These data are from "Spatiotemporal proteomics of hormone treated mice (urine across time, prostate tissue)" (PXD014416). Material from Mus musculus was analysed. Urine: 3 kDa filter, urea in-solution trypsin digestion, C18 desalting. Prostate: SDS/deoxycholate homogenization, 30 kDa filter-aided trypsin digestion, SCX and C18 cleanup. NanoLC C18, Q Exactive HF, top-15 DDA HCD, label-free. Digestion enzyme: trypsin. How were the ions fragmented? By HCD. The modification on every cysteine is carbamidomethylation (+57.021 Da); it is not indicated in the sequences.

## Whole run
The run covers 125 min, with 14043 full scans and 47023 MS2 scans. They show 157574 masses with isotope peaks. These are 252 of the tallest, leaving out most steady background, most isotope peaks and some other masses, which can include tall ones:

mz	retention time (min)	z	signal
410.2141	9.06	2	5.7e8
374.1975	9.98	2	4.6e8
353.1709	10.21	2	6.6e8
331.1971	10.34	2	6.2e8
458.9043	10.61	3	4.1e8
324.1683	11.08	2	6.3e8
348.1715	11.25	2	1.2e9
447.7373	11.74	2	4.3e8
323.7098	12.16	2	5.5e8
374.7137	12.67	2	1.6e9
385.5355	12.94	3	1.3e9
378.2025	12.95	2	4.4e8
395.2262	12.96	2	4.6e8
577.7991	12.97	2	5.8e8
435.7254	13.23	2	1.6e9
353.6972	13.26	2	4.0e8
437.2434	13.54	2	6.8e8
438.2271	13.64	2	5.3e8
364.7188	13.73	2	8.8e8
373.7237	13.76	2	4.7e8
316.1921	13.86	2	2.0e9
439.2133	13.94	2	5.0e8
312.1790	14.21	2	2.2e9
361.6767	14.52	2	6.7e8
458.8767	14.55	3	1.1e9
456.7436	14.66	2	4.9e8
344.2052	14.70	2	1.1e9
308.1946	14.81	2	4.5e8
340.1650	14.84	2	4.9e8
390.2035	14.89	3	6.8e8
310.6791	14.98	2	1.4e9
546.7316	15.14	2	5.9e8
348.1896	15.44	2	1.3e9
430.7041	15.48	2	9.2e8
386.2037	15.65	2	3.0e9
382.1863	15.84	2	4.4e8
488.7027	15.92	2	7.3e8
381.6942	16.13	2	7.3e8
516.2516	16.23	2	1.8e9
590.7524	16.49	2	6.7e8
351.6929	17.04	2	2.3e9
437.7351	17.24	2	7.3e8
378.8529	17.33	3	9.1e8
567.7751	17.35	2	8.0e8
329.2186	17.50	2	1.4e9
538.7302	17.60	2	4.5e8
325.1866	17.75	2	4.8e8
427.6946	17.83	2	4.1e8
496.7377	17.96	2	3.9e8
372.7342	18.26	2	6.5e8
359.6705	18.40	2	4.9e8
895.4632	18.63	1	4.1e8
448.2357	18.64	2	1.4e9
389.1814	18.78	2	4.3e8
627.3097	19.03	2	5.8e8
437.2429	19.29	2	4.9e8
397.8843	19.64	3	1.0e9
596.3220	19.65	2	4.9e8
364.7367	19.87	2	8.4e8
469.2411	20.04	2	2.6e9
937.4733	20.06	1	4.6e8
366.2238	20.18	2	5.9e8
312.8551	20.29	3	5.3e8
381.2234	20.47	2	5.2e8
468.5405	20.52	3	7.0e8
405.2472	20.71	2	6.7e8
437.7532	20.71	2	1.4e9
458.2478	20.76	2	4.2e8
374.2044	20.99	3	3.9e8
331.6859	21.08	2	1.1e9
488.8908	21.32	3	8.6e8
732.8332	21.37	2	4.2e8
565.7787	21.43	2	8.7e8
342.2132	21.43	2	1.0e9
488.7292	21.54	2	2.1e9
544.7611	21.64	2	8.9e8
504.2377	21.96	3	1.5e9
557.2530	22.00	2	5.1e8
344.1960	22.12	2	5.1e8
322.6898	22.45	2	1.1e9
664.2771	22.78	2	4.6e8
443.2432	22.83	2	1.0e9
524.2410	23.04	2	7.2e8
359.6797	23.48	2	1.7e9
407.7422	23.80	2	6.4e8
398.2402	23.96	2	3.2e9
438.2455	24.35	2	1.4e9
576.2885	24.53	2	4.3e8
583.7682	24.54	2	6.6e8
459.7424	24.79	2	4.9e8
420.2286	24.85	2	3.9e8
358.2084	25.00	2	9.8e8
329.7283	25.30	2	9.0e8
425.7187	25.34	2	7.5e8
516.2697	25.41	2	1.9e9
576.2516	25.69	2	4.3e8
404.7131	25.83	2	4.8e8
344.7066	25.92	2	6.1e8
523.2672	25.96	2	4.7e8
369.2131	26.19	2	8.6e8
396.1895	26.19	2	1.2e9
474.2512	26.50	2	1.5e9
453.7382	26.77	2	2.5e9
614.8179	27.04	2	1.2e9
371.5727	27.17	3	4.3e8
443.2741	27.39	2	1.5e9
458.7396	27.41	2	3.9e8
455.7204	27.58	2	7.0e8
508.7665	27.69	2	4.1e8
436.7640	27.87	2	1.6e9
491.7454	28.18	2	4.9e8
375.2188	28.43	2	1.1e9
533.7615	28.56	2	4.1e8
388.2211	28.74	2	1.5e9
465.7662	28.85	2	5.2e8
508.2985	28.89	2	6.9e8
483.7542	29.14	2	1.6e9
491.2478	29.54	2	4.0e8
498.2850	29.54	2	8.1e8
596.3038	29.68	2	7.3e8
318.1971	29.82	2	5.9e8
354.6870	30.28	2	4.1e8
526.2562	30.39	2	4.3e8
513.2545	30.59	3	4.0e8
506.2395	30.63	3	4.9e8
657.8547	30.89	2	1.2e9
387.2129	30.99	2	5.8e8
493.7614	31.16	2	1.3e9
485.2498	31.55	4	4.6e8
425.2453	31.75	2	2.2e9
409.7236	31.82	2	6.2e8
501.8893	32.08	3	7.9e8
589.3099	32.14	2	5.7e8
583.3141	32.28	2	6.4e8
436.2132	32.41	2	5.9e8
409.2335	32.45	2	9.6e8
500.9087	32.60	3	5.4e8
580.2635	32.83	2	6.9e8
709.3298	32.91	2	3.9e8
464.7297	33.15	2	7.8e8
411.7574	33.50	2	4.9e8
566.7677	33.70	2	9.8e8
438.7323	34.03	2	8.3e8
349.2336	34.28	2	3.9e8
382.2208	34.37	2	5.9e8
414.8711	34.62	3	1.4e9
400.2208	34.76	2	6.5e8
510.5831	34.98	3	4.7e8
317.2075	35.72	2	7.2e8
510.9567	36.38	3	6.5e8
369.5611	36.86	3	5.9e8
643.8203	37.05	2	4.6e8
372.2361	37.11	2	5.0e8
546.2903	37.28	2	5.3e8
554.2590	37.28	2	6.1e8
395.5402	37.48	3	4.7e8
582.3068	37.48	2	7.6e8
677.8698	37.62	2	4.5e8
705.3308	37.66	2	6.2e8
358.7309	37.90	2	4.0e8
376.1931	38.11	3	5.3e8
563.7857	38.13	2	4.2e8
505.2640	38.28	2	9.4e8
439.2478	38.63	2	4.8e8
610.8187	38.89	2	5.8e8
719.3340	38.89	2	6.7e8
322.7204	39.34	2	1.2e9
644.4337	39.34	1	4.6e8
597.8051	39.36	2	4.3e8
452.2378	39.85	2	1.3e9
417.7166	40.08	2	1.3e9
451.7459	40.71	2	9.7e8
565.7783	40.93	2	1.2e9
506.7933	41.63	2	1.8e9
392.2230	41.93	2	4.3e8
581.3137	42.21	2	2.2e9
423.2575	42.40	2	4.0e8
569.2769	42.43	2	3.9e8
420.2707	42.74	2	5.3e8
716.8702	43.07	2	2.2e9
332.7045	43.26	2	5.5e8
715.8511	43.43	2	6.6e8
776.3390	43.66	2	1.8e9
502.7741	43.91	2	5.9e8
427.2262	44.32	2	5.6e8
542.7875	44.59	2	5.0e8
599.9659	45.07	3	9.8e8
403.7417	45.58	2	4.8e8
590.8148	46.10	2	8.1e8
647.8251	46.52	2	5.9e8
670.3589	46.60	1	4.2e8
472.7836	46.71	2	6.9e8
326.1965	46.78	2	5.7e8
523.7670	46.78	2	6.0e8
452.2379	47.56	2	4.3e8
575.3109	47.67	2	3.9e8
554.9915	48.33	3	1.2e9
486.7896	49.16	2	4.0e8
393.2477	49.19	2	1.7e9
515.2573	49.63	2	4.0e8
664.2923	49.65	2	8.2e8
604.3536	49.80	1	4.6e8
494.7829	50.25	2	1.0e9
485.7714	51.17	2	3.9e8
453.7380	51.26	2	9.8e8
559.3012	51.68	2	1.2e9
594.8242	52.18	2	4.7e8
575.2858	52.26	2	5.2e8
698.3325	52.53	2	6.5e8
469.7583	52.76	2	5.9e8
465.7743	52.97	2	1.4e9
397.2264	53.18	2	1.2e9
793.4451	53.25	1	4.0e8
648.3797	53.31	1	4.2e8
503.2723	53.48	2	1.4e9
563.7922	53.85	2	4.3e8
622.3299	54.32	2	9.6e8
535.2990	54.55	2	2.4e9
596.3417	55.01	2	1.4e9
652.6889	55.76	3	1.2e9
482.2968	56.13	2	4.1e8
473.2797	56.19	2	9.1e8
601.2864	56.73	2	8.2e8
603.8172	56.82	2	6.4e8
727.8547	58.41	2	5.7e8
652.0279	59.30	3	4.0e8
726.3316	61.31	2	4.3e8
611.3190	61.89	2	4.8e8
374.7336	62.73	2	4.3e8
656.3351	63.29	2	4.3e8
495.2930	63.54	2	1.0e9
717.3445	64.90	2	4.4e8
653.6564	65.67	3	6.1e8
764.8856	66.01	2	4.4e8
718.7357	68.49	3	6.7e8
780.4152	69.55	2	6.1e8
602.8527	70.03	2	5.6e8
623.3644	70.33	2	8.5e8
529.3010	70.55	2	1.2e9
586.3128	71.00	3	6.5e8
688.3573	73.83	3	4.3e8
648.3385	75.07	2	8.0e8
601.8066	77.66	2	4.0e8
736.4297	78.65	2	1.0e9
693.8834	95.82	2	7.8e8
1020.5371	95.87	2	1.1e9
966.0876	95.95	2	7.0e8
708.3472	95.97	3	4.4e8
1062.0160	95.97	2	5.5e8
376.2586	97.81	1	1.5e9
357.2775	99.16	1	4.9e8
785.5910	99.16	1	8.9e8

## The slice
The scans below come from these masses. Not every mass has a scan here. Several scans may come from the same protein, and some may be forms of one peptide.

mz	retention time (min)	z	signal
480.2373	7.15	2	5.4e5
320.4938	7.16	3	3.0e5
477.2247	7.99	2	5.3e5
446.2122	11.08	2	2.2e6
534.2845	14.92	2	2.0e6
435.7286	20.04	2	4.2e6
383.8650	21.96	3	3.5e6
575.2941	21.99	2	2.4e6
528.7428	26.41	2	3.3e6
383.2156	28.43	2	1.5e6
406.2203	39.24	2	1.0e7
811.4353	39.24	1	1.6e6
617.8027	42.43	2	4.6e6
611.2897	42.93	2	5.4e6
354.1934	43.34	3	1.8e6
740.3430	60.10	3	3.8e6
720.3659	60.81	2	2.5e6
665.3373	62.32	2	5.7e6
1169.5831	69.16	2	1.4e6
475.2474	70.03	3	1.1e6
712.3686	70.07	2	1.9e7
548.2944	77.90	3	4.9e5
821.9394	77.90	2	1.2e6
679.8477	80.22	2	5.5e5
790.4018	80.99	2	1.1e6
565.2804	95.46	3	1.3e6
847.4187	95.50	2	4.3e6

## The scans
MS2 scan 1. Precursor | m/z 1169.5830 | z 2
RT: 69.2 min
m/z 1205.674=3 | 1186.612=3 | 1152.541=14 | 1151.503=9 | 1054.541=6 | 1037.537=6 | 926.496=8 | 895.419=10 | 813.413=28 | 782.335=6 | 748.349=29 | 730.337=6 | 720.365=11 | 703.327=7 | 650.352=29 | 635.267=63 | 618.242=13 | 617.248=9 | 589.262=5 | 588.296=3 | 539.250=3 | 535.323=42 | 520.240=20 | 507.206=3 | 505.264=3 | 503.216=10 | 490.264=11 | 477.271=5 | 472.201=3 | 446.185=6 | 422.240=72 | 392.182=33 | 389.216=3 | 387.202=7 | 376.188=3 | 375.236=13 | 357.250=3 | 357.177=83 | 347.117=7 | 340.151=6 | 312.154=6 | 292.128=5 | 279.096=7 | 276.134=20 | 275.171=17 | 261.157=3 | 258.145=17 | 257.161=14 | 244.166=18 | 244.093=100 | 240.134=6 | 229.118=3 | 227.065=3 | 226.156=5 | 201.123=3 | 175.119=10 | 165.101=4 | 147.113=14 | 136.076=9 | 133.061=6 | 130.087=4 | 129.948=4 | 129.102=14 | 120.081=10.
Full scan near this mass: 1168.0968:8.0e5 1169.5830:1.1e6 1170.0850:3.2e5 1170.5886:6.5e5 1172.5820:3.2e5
Peptide call: LGYQMQTSDKPLSCQMLLPK
ID confidence: 0.60
Other contenders: none close
From: Apolipoprotein F (Apof, Q91V80), if the peptide is right
Peak annotations: y1 = 147.113; y2 = 244.166; y3 = 357.250; b10 = 1152.541; y1-H2O = 129.102; y1-NH3 = 130.087; y2-H2O = 226.156; b6-H2O = 703.327; immonium Y = 136.076

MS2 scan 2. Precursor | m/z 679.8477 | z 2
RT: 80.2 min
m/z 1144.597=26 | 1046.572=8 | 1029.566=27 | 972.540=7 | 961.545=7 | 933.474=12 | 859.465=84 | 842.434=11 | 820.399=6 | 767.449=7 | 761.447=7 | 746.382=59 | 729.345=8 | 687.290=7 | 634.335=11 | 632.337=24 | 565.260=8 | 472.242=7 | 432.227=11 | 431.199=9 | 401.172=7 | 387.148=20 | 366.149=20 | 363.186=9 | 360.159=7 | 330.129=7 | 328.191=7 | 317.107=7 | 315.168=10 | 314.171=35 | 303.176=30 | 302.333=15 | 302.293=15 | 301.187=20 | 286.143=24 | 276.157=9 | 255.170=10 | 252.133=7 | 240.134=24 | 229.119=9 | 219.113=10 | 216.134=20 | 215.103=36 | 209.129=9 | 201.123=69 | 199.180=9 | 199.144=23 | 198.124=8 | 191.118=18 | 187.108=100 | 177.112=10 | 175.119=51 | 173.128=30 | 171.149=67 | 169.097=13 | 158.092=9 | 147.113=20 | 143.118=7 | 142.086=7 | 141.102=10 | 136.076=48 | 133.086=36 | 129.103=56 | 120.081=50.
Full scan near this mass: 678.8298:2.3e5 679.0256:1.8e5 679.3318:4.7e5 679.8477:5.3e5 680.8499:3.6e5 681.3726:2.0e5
Peptide call: DVDGLLNSLEQR
ID confidence: 0.99
Other contenders: none close
From: A-kinase anchor protein 9 (Akap9, Q70FJ1)
Peak annotations: y1 = 175.119; y2 = 303.176; y3 = 432.227; y5 = 632.337; y6 = 746.382; y7 = 859.465; y8 = 972.540; y9 = 1029.566; y10 = 1144.597; b2 = 215.103; b3 = 330.129; b4 = 387.148; y1-NH3 = 158.092; y6-NH3 = 729.345; y7-NH3 = 842.434; a2 = 187.108; int. LNS = 315.168

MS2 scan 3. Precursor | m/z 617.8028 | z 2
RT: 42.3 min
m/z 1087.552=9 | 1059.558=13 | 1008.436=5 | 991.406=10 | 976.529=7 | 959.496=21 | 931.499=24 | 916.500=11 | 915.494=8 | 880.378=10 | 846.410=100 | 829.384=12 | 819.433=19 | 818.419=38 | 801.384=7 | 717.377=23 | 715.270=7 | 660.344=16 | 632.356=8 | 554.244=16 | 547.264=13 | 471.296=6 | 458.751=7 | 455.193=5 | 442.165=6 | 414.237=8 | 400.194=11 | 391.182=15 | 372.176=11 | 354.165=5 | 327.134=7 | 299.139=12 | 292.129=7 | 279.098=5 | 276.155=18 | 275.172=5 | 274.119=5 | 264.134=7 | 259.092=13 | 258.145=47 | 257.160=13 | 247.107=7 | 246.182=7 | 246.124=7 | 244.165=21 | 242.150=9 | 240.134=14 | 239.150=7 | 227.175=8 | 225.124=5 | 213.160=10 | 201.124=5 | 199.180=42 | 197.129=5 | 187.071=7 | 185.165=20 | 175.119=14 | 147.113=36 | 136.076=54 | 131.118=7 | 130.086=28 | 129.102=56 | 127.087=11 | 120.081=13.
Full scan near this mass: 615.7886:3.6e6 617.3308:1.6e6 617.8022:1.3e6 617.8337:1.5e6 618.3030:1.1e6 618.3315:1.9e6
Peptide call: LIQYYYDEK
ID confidence: 0.99
Other contenders: none close
From: Apolipoprotein F (Apof, Q91V80)
Peak annotations: y1 = 147.113; y2 = 276.155; y3 = 391.182; y4 = 554.244; y6 = 880.378; y7 = 1008.436; b2 = 227.175; y1-H2O = 129.102; y1-NH3 = 130.086; y2-H2O = 258.145; y7-NH3 = 991.406; a2 = 199.180; int. QYY = 455.193; immonium Y = 136.076
Apparently also in the isolation window: RNEFLGELQK [z=2] - y2 = 275.172; b3 = 400.194; b4 = 547.264; b5 = 660.344; b7 = 846.410; b8 = 959.496; b9 = 1087.552

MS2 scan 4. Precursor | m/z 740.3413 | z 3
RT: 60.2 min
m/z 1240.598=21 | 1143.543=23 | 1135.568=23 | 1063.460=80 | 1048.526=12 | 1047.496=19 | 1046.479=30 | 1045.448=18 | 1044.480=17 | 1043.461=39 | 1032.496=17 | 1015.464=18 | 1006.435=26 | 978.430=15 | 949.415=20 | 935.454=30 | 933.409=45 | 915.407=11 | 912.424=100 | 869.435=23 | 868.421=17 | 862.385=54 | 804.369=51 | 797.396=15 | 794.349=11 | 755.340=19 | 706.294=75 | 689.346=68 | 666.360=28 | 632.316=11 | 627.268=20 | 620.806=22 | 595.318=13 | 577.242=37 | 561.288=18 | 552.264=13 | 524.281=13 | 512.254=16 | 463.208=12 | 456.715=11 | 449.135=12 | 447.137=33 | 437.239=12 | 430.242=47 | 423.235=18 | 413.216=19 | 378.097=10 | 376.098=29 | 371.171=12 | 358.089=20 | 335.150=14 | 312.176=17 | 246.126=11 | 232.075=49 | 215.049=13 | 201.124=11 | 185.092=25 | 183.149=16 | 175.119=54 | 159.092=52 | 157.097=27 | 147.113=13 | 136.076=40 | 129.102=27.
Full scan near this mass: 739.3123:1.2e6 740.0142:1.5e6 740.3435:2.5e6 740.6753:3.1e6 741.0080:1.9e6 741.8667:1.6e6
Peptide call: TAIHTAAMDMLGGSGVENQCR
ID confidence: 0.99
Other contenders: none close
From: Hydroxysteroid dehydrogenase-like protein 2 (Hsdl2, Q2TPA8)
Peak annotations: y1 = 175.119; y2 = 335.150; y3 = 463.208; y5 = 706.294; y7 = 862.385; y8 = 949.415; y9 = 1006.435; y10 = 1063.460; b4 = 423.235; b5 = 524.281; b6 = 595.318; b7 = 666.360; b8 = 797.396; b9 = 912.424; b9++ = 456.715; b10 = 1043.461; y10-H2O = 1045.448; a10 = 1015.464

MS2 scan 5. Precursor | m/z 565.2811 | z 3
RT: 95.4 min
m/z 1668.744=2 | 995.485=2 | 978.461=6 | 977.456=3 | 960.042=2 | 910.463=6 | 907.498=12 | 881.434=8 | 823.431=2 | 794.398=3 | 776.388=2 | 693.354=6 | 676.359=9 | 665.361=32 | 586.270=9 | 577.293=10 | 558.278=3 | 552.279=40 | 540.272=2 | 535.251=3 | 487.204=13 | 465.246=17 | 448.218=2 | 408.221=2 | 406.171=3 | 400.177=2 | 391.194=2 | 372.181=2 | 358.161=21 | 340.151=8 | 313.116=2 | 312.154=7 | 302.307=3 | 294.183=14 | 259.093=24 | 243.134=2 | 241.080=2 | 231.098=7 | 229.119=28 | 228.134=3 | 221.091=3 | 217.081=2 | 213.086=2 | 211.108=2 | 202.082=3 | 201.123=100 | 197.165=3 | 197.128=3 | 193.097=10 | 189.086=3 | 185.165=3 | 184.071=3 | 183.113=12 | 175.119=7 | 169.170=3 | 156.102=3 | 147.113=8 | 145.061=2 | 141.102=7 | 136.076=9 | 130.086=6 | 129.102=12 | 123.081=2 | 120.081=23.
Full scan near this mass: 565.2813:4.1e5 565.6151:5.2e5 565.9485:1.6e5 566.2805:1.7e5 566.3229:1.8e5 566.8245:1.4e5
Peptide call: DLEEVLNSELSGNFK
ID confidence: 0.99
Other contenders: none close
From: Annexin A13 (Anxa13, Q99JG3)
Peak annotations: y1 = 147.113; y2 = 294.183; y3 = 408.221; y4 = 465.246; y5 = 552.279; y6 = 665.361; y7 = 794.398; y8 = 881.434; y9 = 995.485; b2 = 229.119; b3 = 358.161; b4 = 487.204; b5 = 586.270; y1-H2O = 129.102; y1-NH3 = 130.086; y3-NH3 = 391.194; y4-NH3 = 448.218; y5-NH3 = 535.251; y7-H2O = 776.388; y9-NH3 = 978.461; b2-H2O = 211.108; b3-H2O = 340.151; a2 = 201.123; a5 = 558.278; int. SG = 145.061; int. NS-H2O = 184.071; int. SE-CO = 189.086; int. NS = 202.082; int. SE = 217.081; int. LN = 228.134; int. EE-CO = 231.098; int. EE-H2O = 241.080; int. LE = 243.134; int. EE = 259.093; int. SGNF = 406.171; immonium F = 120.081

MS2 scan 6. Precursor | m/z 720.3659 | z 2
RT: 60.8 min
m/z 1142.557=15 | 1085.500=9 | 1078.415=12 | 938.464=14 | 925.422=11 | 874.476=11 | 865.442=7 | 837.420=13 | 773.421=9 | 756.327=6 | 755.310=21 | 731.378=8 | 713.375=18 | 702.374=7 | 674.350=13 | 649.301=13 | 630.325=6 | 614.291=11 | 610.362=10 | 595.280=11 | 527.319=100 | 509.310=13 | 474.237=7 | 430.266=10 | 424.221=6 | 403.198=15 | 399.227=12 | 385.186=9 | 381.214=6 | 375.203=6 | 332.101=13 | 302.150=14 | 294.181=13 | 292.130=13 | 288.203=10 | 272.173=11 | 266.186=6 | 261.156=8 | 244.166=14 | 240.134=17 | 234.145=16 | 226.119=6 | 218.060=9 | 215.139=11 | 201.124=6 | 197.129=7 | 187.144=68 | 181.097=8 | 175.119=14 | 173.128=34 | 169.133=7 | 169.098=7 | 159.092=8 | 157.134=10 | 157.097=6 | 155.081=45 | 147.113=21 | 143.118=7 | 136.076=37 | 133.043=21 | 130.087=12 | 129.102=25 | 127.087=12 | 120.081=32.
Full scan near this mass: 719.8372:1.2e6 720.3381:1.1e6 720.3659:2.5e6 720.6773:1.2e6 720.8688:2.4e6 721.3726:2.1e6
Peptide call: SLPGFTYM(ox)PPVSK
ID confidence: 0.99
Other contenders: none close
From: Apolipoprotein F (Apof, Q91V80)
Peak annotations: y1 = 147.113; y2 = 234.145; y4 = 430.266; y5 = 527.319; y6 = 674.350; y7 = 837.420; y8 = 938.464; y10 = 1142.557; b2 = 201.124; y1-H2O = 129.102; y1-NH3 = 130.087; y5-H2O = 509.310; y7-CH4SO = 773.421; a2 = 173.128; int. PPV = 294.181; int. PGF = 302.150; int. PPVS = 381.214; int. PGFT = 403.198; immonium F = 120.081; immonium Y = 136.076

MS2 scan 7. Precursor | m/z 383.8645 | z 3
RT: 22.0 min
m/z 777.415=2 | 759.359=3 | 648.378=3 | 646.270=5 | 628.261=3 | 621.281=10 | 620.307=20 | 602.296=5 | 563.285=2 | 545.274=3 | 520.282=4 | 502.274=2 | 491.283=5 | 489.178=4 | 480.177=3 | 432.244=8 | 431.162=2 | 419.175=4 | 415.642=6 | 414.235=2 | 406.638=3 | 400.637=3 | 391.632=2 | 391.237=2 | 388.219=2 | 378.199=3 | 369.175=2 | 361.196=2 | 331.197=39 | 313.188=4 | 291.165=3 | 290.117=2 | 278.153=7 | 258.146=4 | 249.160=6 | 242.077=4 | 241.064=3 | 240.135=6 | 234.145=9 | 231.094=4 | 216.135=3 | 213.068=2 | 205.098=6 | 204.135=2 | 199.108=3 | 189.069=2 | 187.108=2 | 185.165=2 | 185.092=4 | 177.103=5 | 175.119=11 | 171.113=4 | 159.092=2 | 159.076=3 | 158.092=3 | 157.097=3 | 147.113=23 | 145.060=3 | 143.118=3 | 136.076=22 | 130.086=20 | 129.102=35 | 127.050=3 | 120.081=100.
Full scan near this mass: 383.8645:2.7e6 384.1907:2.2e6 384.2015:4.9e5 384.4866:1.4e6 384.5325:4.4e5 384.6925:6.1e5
Peptide call: LGSDEKEIMK
ID confidence: 0.99
Other contenders: none close
From: Tubulointerstitial nephritis antigen-like (Tinagl1, Q99JR5)
Peak annotations: y1 = 147.113; y2 = 278.153; y3 = 391.237; y4 = 520.282; y5 = 648.378; y6 = 777.415; b2 = 171.113; b3 = 258.146; b7 = 759.359; y1-H2O = 129.102; y1-NH3 = 130.086; y4-H2O = 502.274; b3-H2O = 240.135; a2 = 143.118
Apparently also in the isolation window: FGMTPSK [z=2] - b2 = 205.098; y2 = 234.145; y3 = 331.197; y4 = 432.244; y5 = 563.285; y6 = 620.307

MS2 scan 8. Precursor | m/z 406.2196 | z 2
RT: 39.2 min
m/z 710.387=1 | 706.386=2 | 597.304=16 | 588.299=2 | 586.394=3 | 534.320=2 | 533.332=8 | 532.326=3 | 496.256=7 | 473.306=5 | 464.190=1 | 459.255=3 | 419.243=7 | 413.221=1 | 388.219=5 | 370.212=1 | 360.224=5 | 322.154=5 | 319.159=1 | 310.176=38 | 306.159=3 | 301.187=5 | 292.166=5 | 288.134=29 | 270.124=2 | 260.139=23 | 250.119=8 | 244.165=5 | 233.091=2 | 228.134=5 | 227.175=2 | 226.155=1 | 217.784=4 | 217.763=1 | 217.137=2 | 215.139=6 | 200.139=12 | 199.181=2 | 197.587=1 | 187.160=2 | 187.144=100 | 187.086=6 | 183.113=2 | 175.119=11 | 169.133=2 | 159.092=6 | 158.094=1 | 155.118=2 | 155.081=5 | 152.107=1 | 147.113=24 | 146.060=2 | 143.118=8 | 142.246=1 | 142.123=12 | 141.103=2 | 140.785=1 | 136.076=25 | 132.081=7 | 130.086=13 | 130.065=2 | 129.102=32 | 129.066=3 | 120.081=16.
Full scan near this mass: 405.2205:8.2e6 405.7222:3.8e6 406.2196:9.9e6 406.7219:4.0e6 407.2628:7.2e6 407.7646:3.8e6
Peptide call: TITN(deam)HPK
ID confidence: 0.85
Other contenders: TITAFMK (0.10)
More than one peptide fits the precursor and some of the fragments.
From: A-kinase anchor protein 9 (Akap9, Q70FJ1)
Peak annotations under the best match: y1 = 147.113; y2 = 244.165; y4 = 496.256; y5 = 597.304; y6 = 710.387; b2 = 215.139; y1-H2O = 129.102; y1-NH3 = 130.086; y2-H2O = 226.155; a2 = 187.144

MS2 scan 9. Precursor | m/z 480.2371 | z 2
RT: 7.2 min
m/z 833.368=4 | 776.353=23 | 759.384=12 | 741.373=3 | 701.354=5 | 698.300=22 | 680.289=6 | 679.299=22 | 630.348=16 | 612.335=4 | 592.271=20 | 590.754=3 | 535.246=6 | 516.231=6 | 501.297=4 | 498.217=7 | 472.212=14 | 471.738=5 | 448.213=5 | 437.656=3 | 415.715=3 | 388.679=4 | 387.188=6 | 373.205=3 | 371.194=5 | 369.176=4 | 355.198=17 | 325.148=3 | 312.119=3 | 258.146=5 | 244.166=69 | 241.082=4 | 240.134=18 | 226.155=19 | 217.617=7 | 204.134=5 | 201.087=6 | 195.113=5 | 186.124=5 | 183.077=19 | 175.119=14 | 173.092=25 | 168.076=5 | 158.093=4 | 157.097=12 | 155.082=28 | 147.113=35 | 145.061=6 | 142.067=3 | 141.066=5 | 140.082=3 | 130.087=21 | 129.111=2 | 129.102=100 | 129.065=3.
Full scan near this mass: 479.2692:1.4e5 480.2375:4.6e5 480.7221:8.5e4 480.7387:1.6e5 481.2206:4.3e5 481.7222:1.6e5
Peptide call: EAEEKEPK
ID confidence: 0.99
Other contenders: none close
From: Golgi apparatus protein 1 (Glg1, Q61543)
Peak annotations: y1 = 147.113; y2 = 244.166; y3 = 373.205; y4 = 501.297; y5 = 630.348; y6 = 759.384; y7++ = 415.715; b2 = 201.087; y1-H2O = 129.102; y1-NH3 = 130.087; y2-H2O = 226.155; y3-H2O = 355.198; y5-H2O = 612.335; y6-H2O = 741.373; y6-H2O++ = 371.194; b2-H2O = 183.077; b3-H2O = 312.119; b6-H2O = 698.300; a2 = 173.092; int. EK-H2O = 240.134; int. EK = 258.146; int. EEK-H2O = 369.176; int. EEK = 387.188; int. EEKE = 516.231

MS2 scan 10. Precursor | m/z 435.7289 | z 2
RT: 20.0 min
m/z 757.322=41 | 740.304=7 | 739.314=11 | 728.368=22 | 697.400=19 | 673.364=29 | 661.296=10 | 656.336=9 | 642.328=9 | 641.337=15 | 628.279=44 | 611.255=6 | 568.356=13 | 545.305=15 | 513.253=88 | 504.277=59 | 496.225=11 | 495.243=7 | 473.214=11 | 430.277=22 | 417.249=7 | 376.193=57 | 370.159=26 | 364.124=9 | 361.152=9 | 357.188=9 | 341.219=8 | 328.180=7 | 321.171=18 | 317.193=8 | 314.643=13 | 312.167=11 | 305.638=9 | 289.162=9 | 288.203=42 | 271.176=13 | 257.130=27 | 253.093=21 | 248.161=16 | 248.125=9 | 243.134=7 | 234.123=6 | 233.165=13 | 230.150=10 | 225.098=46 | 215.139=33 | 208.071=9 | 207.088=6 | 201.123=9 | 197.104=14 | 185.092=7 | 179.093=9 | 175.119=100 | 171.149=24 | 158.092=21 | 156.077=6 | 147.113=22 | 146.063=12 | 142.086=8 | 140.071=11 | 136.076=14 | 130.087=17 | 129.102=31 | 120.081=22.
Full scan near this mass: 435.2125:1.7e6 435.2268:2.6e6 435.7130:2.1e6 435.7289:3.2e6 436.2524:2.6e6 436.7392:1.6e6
Peptide call: (ac)-MEARPPK
ID confidence: 0.90
Other contenders: none close
From: Pleckstrin homology domain-containing family S member 1 (Plekhs1, Q8BW88)
Peak annotations: y1 = 147.113; y3 = 341.219; y5 = 568.356; y6 = 697.400; y1-H2O = 129.102; y1-NH3 = 130.087; b5-NH3++ = 305.638; a1 = 146.063
Apparently also in the isolation window: VVQDLAAR [z=2] - y1 = 175.119; y3 = 317.193; y4 = 430.277; y5 = 545.305; y6 = 673.364

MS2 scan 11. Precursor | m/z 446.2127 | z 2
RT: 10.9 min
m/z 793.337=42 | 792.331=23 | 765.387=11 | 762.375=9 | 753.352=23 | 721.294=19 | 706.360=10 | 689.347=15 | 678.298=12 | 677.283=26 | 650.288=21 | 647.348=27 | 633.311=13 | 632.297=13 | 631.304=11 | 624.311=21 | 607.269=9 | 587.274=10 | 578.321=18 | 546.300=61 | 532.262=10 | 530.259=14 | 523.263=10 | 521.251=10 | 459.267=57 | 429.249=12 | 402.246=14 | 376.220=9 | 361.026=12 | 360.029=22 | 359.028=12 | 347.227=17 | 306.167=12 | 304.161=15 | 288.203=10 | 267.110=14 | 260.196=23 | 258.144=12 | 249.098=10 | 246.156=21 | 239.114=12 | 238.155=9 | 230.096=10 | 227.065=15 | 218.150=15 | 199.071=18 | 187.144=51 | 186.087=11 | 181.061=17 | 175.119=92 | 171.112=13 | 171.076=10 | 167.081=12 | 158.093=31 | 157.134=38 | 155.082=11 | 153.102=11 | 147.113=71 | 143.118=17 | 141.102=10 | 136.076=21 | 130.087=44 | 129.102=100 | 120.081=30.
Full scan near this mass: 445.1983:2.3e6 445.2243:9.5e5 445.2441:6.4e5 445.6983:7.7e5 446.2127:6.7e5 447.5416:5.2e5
Peptide call: EDTSGNLR
ID confidence: 0.99
Other contenders: none close
From: Annexin A13 (Anxa13, Q99JG3)
Peak annotations: y1 = 175.119; y2 = 288.203; y3 = 402.246; y4 = 459.267; y5 = 546.300; y6 = 647.348; y7 = 762.375; y1-NH3 = 158.093; b2-H2O = 227.065

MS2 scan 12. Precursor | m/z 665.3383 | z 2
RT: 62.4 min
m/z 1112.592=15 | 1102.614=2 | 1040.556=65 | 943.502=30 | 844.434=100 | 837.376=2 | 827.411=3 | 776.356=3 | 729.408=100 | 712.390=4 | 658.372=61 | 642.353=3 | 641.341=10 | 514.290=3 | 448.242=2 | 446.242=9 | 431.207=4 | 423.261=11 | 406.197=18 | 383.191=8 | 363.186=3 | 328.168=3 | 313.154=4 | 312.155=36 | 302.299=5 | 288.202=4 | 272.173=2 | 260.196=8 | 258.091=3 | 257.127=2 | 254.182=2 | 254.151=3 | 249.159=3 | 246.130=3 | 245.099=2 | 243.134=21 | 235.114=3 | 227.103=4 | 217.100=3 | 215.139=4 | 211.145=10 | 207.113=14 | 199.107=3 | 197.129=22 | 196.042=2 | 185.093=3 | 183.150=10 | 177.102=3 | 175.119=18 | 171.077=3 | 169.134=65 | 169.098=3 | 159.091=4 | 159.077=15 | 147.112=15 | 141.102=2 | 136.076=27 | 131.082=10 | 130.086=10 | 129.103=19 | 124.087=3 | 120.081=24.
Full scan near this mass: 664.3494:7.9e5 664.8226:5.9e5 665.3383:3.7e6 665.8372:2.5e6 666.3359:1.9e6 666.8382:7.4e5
Peptide call: SAMPVDAPLCLR
ID confidence: 0.99
Other contenders: none close
From: Fibromodulin (Fmod, P50608)
Peak annotations: y1 = 175.119; y2 = 288.202; y5 = 658.372; y6 = 729.408; y7 = 844.434; y8 = 943.502; y9 = 1040.556; b2 = 159.077; y3-NH3 = 431.207; y5-NH3 = 641.341; y7-NH3 = 827.411; a2 = 131.082; int. AP-CO = 141.102; int. AP = 169.098; int. PV-CO = 169.134; int. PL-CO = 183.150; int. PV = 197.129; int. PL = 211.145; int. PVD = 312.155; int. MPV = 328.168; int. PVDA = 383.191

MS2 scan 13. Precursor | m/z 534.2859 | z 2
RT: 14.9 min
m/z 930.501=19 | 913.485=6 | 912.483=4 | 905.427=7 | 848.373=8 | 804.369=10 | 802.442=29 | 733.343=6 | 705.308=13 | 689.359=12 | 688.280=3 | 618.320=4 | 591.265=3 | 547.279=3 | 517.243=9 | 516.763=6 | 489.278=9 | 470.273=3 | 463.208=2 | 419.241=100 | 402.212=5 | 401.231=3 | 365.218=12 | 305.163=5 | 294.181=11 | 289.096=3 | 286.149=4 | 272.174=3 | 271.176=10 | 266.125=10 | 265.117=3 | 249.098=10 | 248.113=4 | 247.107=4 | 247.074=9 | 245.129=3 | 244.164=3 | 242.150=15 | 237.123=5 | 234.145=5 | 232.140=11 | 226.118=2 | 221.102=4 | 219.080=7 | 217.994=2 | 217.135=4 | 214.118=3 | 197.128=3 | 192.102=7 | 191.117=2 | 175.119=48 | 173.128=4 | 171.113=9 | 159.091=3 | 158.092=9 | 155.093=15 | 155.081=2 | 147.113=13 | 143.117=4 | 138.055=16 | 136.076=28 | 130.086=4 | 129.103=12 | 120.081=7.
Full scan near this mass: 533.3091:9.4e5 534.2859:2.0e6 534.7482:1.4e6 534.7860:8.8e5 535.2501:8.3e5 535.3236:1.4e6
Peptide call: HQLAESVQR
ID confidence: 0.90
Other contenders: none close
From: Pleckstrin homology domain-containing family S member 1 (Plekhs1, Q8BW88)
Peak annotations: y1 = 175.119; y4 = 489.278; y5 = 618.320; y6 = 689.359; y7 = 802.442; y8 = 930.501; b2 = 266.125; y1-NH3 = 158.092; y2-NH3 = 286.149; y8-H2O = 912.483; b2-H2O = 248.113; b2-NH3 = 249.098

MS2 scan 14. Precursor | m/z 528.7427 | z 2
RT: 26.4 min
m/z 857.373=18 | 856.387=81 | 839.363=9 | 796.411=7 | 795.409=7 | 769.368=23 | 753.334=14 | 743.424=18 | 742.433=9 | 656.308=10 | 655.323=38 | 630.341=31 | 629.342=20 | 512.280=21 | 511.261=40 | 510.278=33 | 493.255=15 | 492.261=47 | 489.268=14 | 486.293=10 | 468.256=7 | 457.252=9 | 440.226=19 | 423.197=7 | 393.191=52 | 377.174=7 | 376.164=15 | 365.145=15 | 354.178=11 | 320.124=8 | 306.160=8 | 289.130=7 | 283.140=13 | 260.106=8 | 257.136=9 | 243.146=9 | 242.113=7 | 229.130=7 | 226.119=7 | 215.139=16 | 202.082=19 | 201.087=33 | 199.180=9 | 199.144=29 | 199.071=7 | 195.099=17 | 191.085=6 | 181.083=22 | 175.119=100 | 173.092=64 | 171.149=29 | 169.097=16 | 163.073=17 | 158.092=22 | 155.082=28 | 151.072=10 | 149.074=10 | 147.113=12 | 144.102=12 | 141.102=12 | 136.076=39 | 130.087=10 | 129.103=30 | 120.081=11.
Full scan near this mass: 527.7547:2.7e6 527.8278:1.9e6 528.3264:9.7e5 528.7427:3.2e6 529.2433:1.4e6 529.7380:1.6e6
Peptide call: AESNYVSMR
ID confidence: 0.99
Other contenders: none close
From: Pleckstrin homology domain-containing family S member 1 (Plekhs1, Q8BW88)
Peak annotations: y1 = 175.119; y2 = 306.160; y3 = 393.191; y4 = 492.261; y5 = 655.323; y6 = 769.368; b2 = 201.087; y1-NH3 = 158.092; y2-NH3 = 289.130; y3-NH3 = 376.164; a2 = 173.092; int. SN = 202.082; int. SNY = 365.145; immonium Y = 136.076

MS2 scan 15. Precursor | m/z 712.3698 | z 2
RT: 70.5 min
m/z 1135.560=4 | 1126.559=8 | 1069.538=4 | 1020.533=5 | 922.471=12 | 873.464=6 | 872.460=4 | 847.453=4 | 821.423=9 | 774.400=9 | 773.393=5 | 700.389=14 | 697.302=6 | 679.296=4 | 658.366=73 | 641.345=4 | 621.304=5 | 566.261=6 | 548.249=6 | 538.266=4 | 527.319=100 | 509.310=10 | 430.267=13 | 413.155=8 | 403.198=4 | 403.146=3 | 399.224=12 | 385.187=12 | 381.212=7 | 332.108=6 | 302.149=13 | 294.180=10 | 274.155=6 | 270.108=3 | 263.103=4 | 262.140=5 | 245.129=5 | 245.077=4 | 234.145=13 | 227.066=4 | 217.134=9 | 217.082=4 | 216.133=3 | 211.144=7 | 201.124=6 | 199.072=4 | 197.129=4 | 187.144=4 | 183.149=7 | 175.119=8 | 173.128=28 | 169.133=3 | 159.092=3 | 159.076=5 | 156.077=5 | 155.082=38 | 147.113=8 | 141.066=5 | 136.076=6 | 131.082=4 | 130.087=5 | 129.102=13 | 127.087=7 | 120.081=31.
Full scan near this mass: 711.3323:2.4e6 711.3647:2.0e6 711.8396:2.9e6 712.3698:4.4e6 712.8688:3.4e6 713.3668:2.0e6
Relative to scan 6, the neutral mass is about 15.99 Da lighter. The peaks in common include scan 6's b2, y1, y2, y4 and y5. Shifted by that mass: scan 6's y6 to 658.366, y7 to 821.423, y8 to 922.471, y10 to 1126.559.
Peptide call: SLPGFTYMPPVSK
ID confidence: 0.99
Other contenders: none close
From: Apolipoprotein F (Apof, Q91V80)
Peak annotations: y1 = 147.113; y2 = 234.145; y4 = 430.267; y5 = 527.319; y6 = 658.366; y7 = 821.423; y8 = 922.471; y9 = 1069.538; y10 = 1126.559; b2 = 201.124; y1-H2O = 129.102; y1-NH3 = 130.087; y2-H2O = 216.133; y5-H2O = 509.310; a2 = 173.128; int. PG-CO = 127.087; int. PG = 155.082; int. PV-CO = 169.133; int. LP-CO = 183.149; int. PV = 197.129; int. LP = 211.144; int. PPV = 294.180; int. PGF = 302.149; int. PPVS = 381.212; int. PGFT = 403.198; int. PGFTY = 566.261; int. PGFTYM = 697.302; immonium F = 120.081; immonium Y = 136.076

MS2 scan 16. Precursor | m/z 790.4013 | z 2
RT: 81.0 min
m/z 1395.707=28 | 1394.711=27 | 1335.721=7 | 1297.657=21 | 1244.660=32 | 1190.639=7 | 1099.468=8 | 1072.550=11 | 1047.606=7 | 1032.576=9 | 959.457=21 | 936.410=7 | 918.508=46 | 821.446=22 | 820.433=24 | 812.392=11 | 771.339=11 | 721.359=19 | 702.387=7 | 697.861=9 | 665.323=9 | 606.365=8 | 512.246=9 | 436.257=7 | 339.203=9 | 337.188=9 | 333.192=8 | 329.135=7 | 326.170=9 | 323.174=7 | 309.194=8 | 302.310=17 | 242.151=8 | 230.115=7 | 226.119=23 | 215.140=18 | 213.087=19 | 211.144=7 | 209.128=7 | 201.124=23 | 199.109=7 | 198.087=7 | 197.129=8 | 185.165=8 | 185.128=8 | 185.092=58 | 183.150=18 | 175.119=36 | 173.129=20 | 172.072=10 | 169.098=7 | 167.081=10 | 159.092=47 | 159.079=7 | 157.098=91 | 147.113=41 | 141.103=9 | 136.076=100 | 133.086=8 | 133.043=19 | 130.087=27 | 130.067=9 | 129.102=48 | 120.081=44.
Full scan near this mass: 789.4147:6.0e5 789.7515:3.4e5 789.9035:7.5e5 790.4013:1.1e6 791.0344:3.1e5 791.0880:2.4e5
Peptide call: SPPPQLFFSGTSWK isolated at M+1
ID confidence: 0.99
Other contenders: none close
From: Pleckstrin homology domain-containing family S member 1 (Plekhs1, Q8BW88)
Peak annotations: y1 = 147.113; y2 = 333.192; y6 = 665.323; y7 = 812.392; y8 = 959.457; y9 = 1072.550; y11 = 1297.657; y12 = 1394.711; y12++ = 697.861; b2 = 185.092; y1-H2O = 129.102; y1-NH3 = 130.087; b2-H2O = 167.081; a2 = 157.098; int. PQL = 339.203; int. PPQL = 436.257; immonium F = 120.081; immonium W = 159.092; y12 13C = 1395.707

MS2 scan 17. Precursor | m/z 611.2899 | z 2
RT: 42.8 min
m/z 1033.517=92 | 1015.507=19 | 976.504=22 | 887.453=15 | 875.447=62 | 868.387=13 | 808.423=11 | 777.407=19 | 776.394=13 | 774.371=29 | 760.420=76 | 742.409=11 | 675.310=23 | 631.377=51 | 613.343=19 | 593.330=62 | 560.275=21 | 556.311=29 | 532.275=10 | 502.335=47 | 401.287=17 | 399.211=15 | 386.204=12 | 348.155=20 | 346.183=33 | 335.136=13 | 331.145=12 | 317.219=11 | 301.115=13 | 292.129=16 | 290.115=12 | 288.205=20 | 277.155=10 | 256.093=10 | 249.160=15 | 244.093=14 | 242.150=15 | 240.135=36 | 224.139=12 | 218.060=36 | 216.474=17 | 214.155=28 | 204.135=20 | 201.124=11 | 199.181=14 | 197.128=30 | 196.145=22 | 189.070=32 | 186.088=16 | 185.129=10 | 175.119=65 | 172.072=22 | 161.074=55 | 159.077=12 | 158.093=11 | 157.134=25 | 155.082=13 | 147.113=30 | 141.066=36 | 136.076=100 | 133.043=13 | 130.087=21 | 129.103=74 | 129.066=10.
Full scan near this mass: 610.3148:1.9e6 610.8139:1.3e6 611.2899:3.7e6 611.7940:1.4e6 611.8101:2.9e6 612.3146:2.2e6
Peptide call: GMGTDEETLIR
ID confidence: 0.99
Other contenders: none close
From: Annexin A13 (Anxa13, Q99JG3)
Peak annotations: y1 = 175.119; y2 = 288.205; y3 = 401.287; y4 = 502.335; y5 = 631.377; y6 = 760.420; y7 = 875.447; y8 = 976.504; y9 = 1033.517; b2 = 189.070; y1-NH3 = 158.093; y6-H2O = 742.409; y9-H2O = 1015.507; a2 = 161.074; int. MGT = 290.115

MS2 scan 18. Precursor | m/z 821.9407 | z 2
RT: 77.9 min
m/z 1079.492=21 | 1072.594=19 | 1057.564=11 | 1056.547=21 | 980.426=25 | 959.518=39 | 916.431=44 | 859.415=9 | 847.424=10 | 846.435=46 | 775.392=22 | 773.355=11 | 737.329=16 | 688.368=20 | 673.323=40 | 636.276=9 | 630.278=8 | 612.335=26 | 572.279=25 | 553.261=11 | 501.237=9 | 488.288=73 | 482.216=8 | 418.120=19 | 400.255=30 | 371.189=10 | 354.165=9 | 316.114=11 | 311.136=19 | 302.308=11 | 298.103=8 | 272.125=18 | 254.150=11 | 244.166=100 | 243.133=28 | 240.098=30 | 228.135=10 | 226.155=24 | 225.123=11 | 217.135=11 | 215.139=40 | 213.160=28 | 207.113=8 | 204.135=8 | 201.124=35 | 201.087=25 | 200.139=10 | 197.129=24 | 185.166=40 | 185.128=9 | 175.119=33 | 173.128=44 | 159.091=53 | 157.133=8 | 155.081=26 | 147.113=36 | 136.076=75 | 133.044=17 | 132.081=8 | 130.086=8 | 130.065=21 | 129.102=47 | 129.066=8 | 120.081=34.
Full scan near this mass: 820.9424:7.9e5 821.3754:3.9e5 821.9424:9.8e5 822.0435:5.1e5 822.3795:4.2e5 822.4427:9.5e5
Peptide call: ELEQALLASAEPFPK
ID confidence: 0.99
Other contenders: none close
From: A-kinase anchor protein 9 (Akap9, Q70FJ1)
Peak annotations: y1 = 147.113; y2 = 244.166; y4 = 488.288; y6 = 688.368; y7 = 775.392; y8 = 846.435; y9 = 959.518; y10 = 1072.594; b2 = 243.133; y1-H2O = 129.102; y1-NH3 = 130.086; y2-H2O = 226.155; b2-H2O = 225.123; b3-H2O = 354.165; b4-H2O = 482.216; b5-H2O = 553.261; a2 = 215.139; immonium F = 120.081

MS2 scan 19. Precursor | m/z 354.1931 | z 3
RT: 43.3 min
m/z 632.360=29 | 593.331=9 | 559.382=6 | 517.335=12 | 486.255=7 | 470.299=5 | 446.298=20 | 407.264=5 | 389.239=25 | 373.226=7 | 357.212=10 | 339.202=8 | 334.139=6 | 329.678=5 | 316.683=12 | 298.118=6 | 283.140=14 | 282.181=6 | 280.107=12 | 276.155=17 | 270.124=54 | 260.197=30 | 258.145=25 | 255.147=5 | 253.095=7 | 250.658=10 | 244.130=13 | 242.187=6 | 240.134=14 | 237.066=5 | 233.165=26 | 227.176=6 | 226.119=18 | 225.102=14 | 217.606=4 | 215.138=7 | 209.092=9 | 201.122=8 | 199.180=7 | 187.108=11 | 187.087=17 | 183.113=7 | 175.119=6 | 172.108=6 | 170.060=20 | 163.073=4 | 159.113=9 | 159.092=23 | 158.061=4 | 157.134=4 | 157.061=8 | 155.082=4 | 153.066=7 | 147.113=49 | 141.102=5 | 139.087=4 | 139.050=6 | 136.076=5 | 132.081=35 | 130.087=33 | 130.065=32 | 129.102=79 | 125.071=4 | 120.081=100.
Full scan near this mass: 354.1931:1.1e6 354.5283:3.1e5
Peptide call: EWLDKIEK
ID confidence: 0.99
Other contenders: none close
From: Spectrin beta chain, non-erythrocytic 1 (Sptbn1, Q62261)
Peak annotations: y1 = 147.113; y2 = 276.155; y3 = 389.239; y4 = 517.335; y5 = 632.360; y5++ = 316.683; y6++ = 373.226; y1-H2O = 129.102; y1-NH3 = 130.087; y2-H2O = 258.145; y4-NH3++ = 250.658; b2-H2O = 298.118; int. LDK = 357.212; int. LDKI = 470.299; int. DKIE = 486.255; immonium W = 159.092

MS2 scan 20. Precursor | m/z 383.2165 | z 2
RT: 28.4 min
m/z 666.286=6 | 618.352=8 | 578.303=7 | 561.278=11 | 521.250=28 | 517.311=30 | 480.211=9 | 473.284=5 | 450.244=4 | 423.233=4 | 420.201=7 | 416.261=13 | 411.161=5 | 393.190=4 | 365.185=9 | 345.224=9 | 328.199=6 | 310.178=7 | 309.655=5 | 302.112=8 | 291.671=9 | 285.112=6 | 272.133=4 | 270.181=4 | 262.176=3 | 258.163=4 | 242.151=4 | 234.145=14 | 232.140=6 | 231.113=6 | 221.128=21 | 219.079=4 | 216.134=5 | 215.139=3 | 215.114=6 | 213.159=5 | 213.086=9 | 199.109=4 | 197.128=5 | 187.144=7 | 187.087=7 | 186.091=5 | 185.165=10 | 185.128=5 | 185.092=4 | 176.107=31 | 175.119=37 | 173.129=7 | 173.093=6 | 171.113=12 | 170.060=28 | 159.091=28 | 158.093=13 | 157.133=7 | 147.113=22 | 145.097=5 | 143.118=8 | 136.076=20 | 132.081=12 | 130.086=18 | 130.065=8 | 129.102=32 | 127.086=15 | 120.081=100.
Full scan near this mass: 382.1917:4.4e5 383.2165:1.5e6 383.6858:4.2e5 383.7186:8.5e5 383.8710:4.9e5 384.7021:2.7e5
Peptide call: FTTALGR
ID confidence: 0.95
Other contenders: none close
From: Signal transducer and transcription activator 6 (Stat6, P52633)
Peak annotations: y1 = 175.119; y2 = 232.140; y3 = 345.224; y4 = 416.261; y5 = 517.311; y6 = 618.352; y1-NH3 = 158.093; y2-NH3 = 215.114; y3-NH3 = 328.199; b2-H2O = 231.113; a2 = 221.128; int. ALG = 242.151; immonium F = 120.081

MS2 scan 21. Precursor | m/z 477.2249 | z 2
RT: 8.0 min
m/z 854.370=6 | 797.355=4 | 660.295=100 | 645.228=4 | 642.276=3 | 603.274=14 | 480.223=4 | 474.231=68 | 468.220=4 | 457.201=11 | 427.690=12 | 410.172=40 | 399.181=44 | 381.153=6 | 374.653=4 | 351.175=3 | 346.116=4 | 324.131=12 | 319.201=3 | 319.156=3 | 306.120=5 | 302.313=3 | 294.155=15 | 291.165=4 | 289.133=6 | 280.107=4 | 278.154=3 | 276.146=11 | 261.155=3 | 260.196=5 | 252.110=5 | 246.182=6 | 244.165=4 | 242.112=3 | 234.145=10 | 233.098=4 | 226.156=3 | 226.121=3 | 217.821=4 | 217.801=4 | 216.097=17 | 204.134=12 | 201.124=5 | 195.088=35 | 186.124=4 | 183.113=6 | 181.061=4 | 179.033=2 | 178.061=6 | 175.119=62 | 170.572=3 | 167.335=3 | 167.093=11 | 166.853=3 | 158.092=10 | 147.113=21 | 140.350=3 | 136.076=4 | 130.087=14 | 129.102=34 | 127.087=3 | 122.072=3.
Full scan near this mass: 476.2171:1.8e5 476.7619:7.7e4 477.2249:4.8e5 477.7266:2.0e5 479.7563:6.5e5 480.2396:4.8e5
Peptide call: VGHGEPSDR
ID confidence: 0.99
Other contenders: none close
From: Hydroxysteroid dehydrogenase-like protein 2 (Hsdl2, Q2TPA8)
Peak annotations: y1 = 175.119; y4 = 474.231; y5 = 603.274; y6 = 660.295; y7 = 797.355; y7++ = 399.181; y8 = 854.370; y8++ = 427.690; b3 = 294.155; b4 = 351.175; b5 = 480.223; y1-NH3 = 158.092; y4-NH3 = 457.201; b3-H2O = 276.146; a2 = 129.102; p-H2O++ = 468.220; int. GH-CO = 167.093; int. GH = 195.088; int. GHG = 252.110; int. HGE-H2O = 306.120; int. HGE = 324.131; int. GHGE = 381.153

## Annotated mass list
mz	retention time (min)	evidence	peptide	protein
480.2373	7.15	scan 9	EAEEKEPK	Glg1
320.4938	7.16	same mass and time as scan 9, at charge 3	EAEEKEPK	Glg1
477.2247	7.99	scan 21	VGHGEPSDR	Hsdl2
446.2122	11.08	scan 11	EDTSGNLR	Anxa13
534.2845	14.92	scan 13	HQLAESVQR	Plekhs1
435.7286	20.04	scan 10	(ac)-MEARPPK	Plekhs1
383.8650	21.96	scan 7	LGSDEKEIMK	Tinagl1
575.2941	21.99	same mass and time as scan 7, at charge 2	LGSDEKEIMK	Tinagl1
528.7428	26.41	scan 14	AESNYVSMR	Plekhs1
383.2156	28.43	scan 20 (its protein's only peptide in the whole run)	FTTALGR	Stat6 (rests on one peptide)
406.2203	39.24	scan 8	TITN(deam)HPK	Akap9
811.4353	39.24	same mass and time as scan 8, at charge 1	TITN(deam)HPK	Akap9
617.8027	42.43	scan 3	LIQYYYDEK	Apof
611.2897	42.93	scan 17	GMGTDEETLIR	Anxa13
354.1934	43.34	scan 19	EWLDKIEK	Sptbn1
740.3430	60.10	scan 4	TAIHTAAMDMLGGSGVENQCR	Hsdl2
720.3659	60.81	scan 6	SLPGFTYM(ox)PPVSK	Apof
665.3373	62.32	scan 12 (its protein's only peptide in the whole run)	SAMPVDAPLCLR	Fmod (rests on one peptide)
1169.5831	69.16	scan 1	LGYQMQTSDKPLSCQMLLPK (uncertain)	Apof, if the peptide is right
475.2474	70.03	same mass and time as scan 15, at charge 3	SLPGFTYMPPVSK	Apof
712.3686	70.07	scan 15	SLPGFTYMPPVSK	Apof
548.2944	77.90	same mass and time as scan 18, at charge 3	ELEQALLASAEPFPK	Akap9
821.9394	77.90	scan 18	ELEQALLASAEPFPK	Akap9
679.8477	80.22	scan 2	DVDGLLNSLEQR	Akap9
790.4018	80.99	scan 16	SPPPQLFFSGTSWK isolated at M+1	Plekhs1
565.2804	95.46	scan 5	DLEEVLNSELSGNFK	Anxa13
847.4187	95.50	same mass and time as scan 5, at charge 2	DLEEVLNSELSGNFK	Anxa13

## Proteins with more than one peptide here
- Scans 2, 8 and 18: 3 peptides of A-kinase anchor protein 9 (Akap9, Q70FJ1). These scans cover residues 2115-2129, 2949-2960 and 3644-3650 of its 3797 residues.
- Scans 3, 6 and 15: 2 peptides of Apolipoprotein F (Apof, Q91V80). These scans cover residues 62-74 and 246-254 of its 315 residues. Scan 1 may belong here too.
- Scans 4 and 21: 2 peptides of Hydroxysteroid dehydrogenase-like protein 2 (Hsdl2, Q2TPA8). These scans cover residues 199-219 and 428-436 of its 490 residues.
- Scans 5, 11 and 17: 3 peptides of Annexin A13 (Anxa13, Q99JG3). These scans cover residues 64-78, 143-150 and 261-271 of its 317 residues.
- Scans 10, 13, 14 and 16: 4 peptides of Pleckstrin homology domain-containing family S member 1 (Plekhs1, Q8BW88). These scans cover residues 1-7, 30-43, 254-262 and 441-449 of its 474 residues.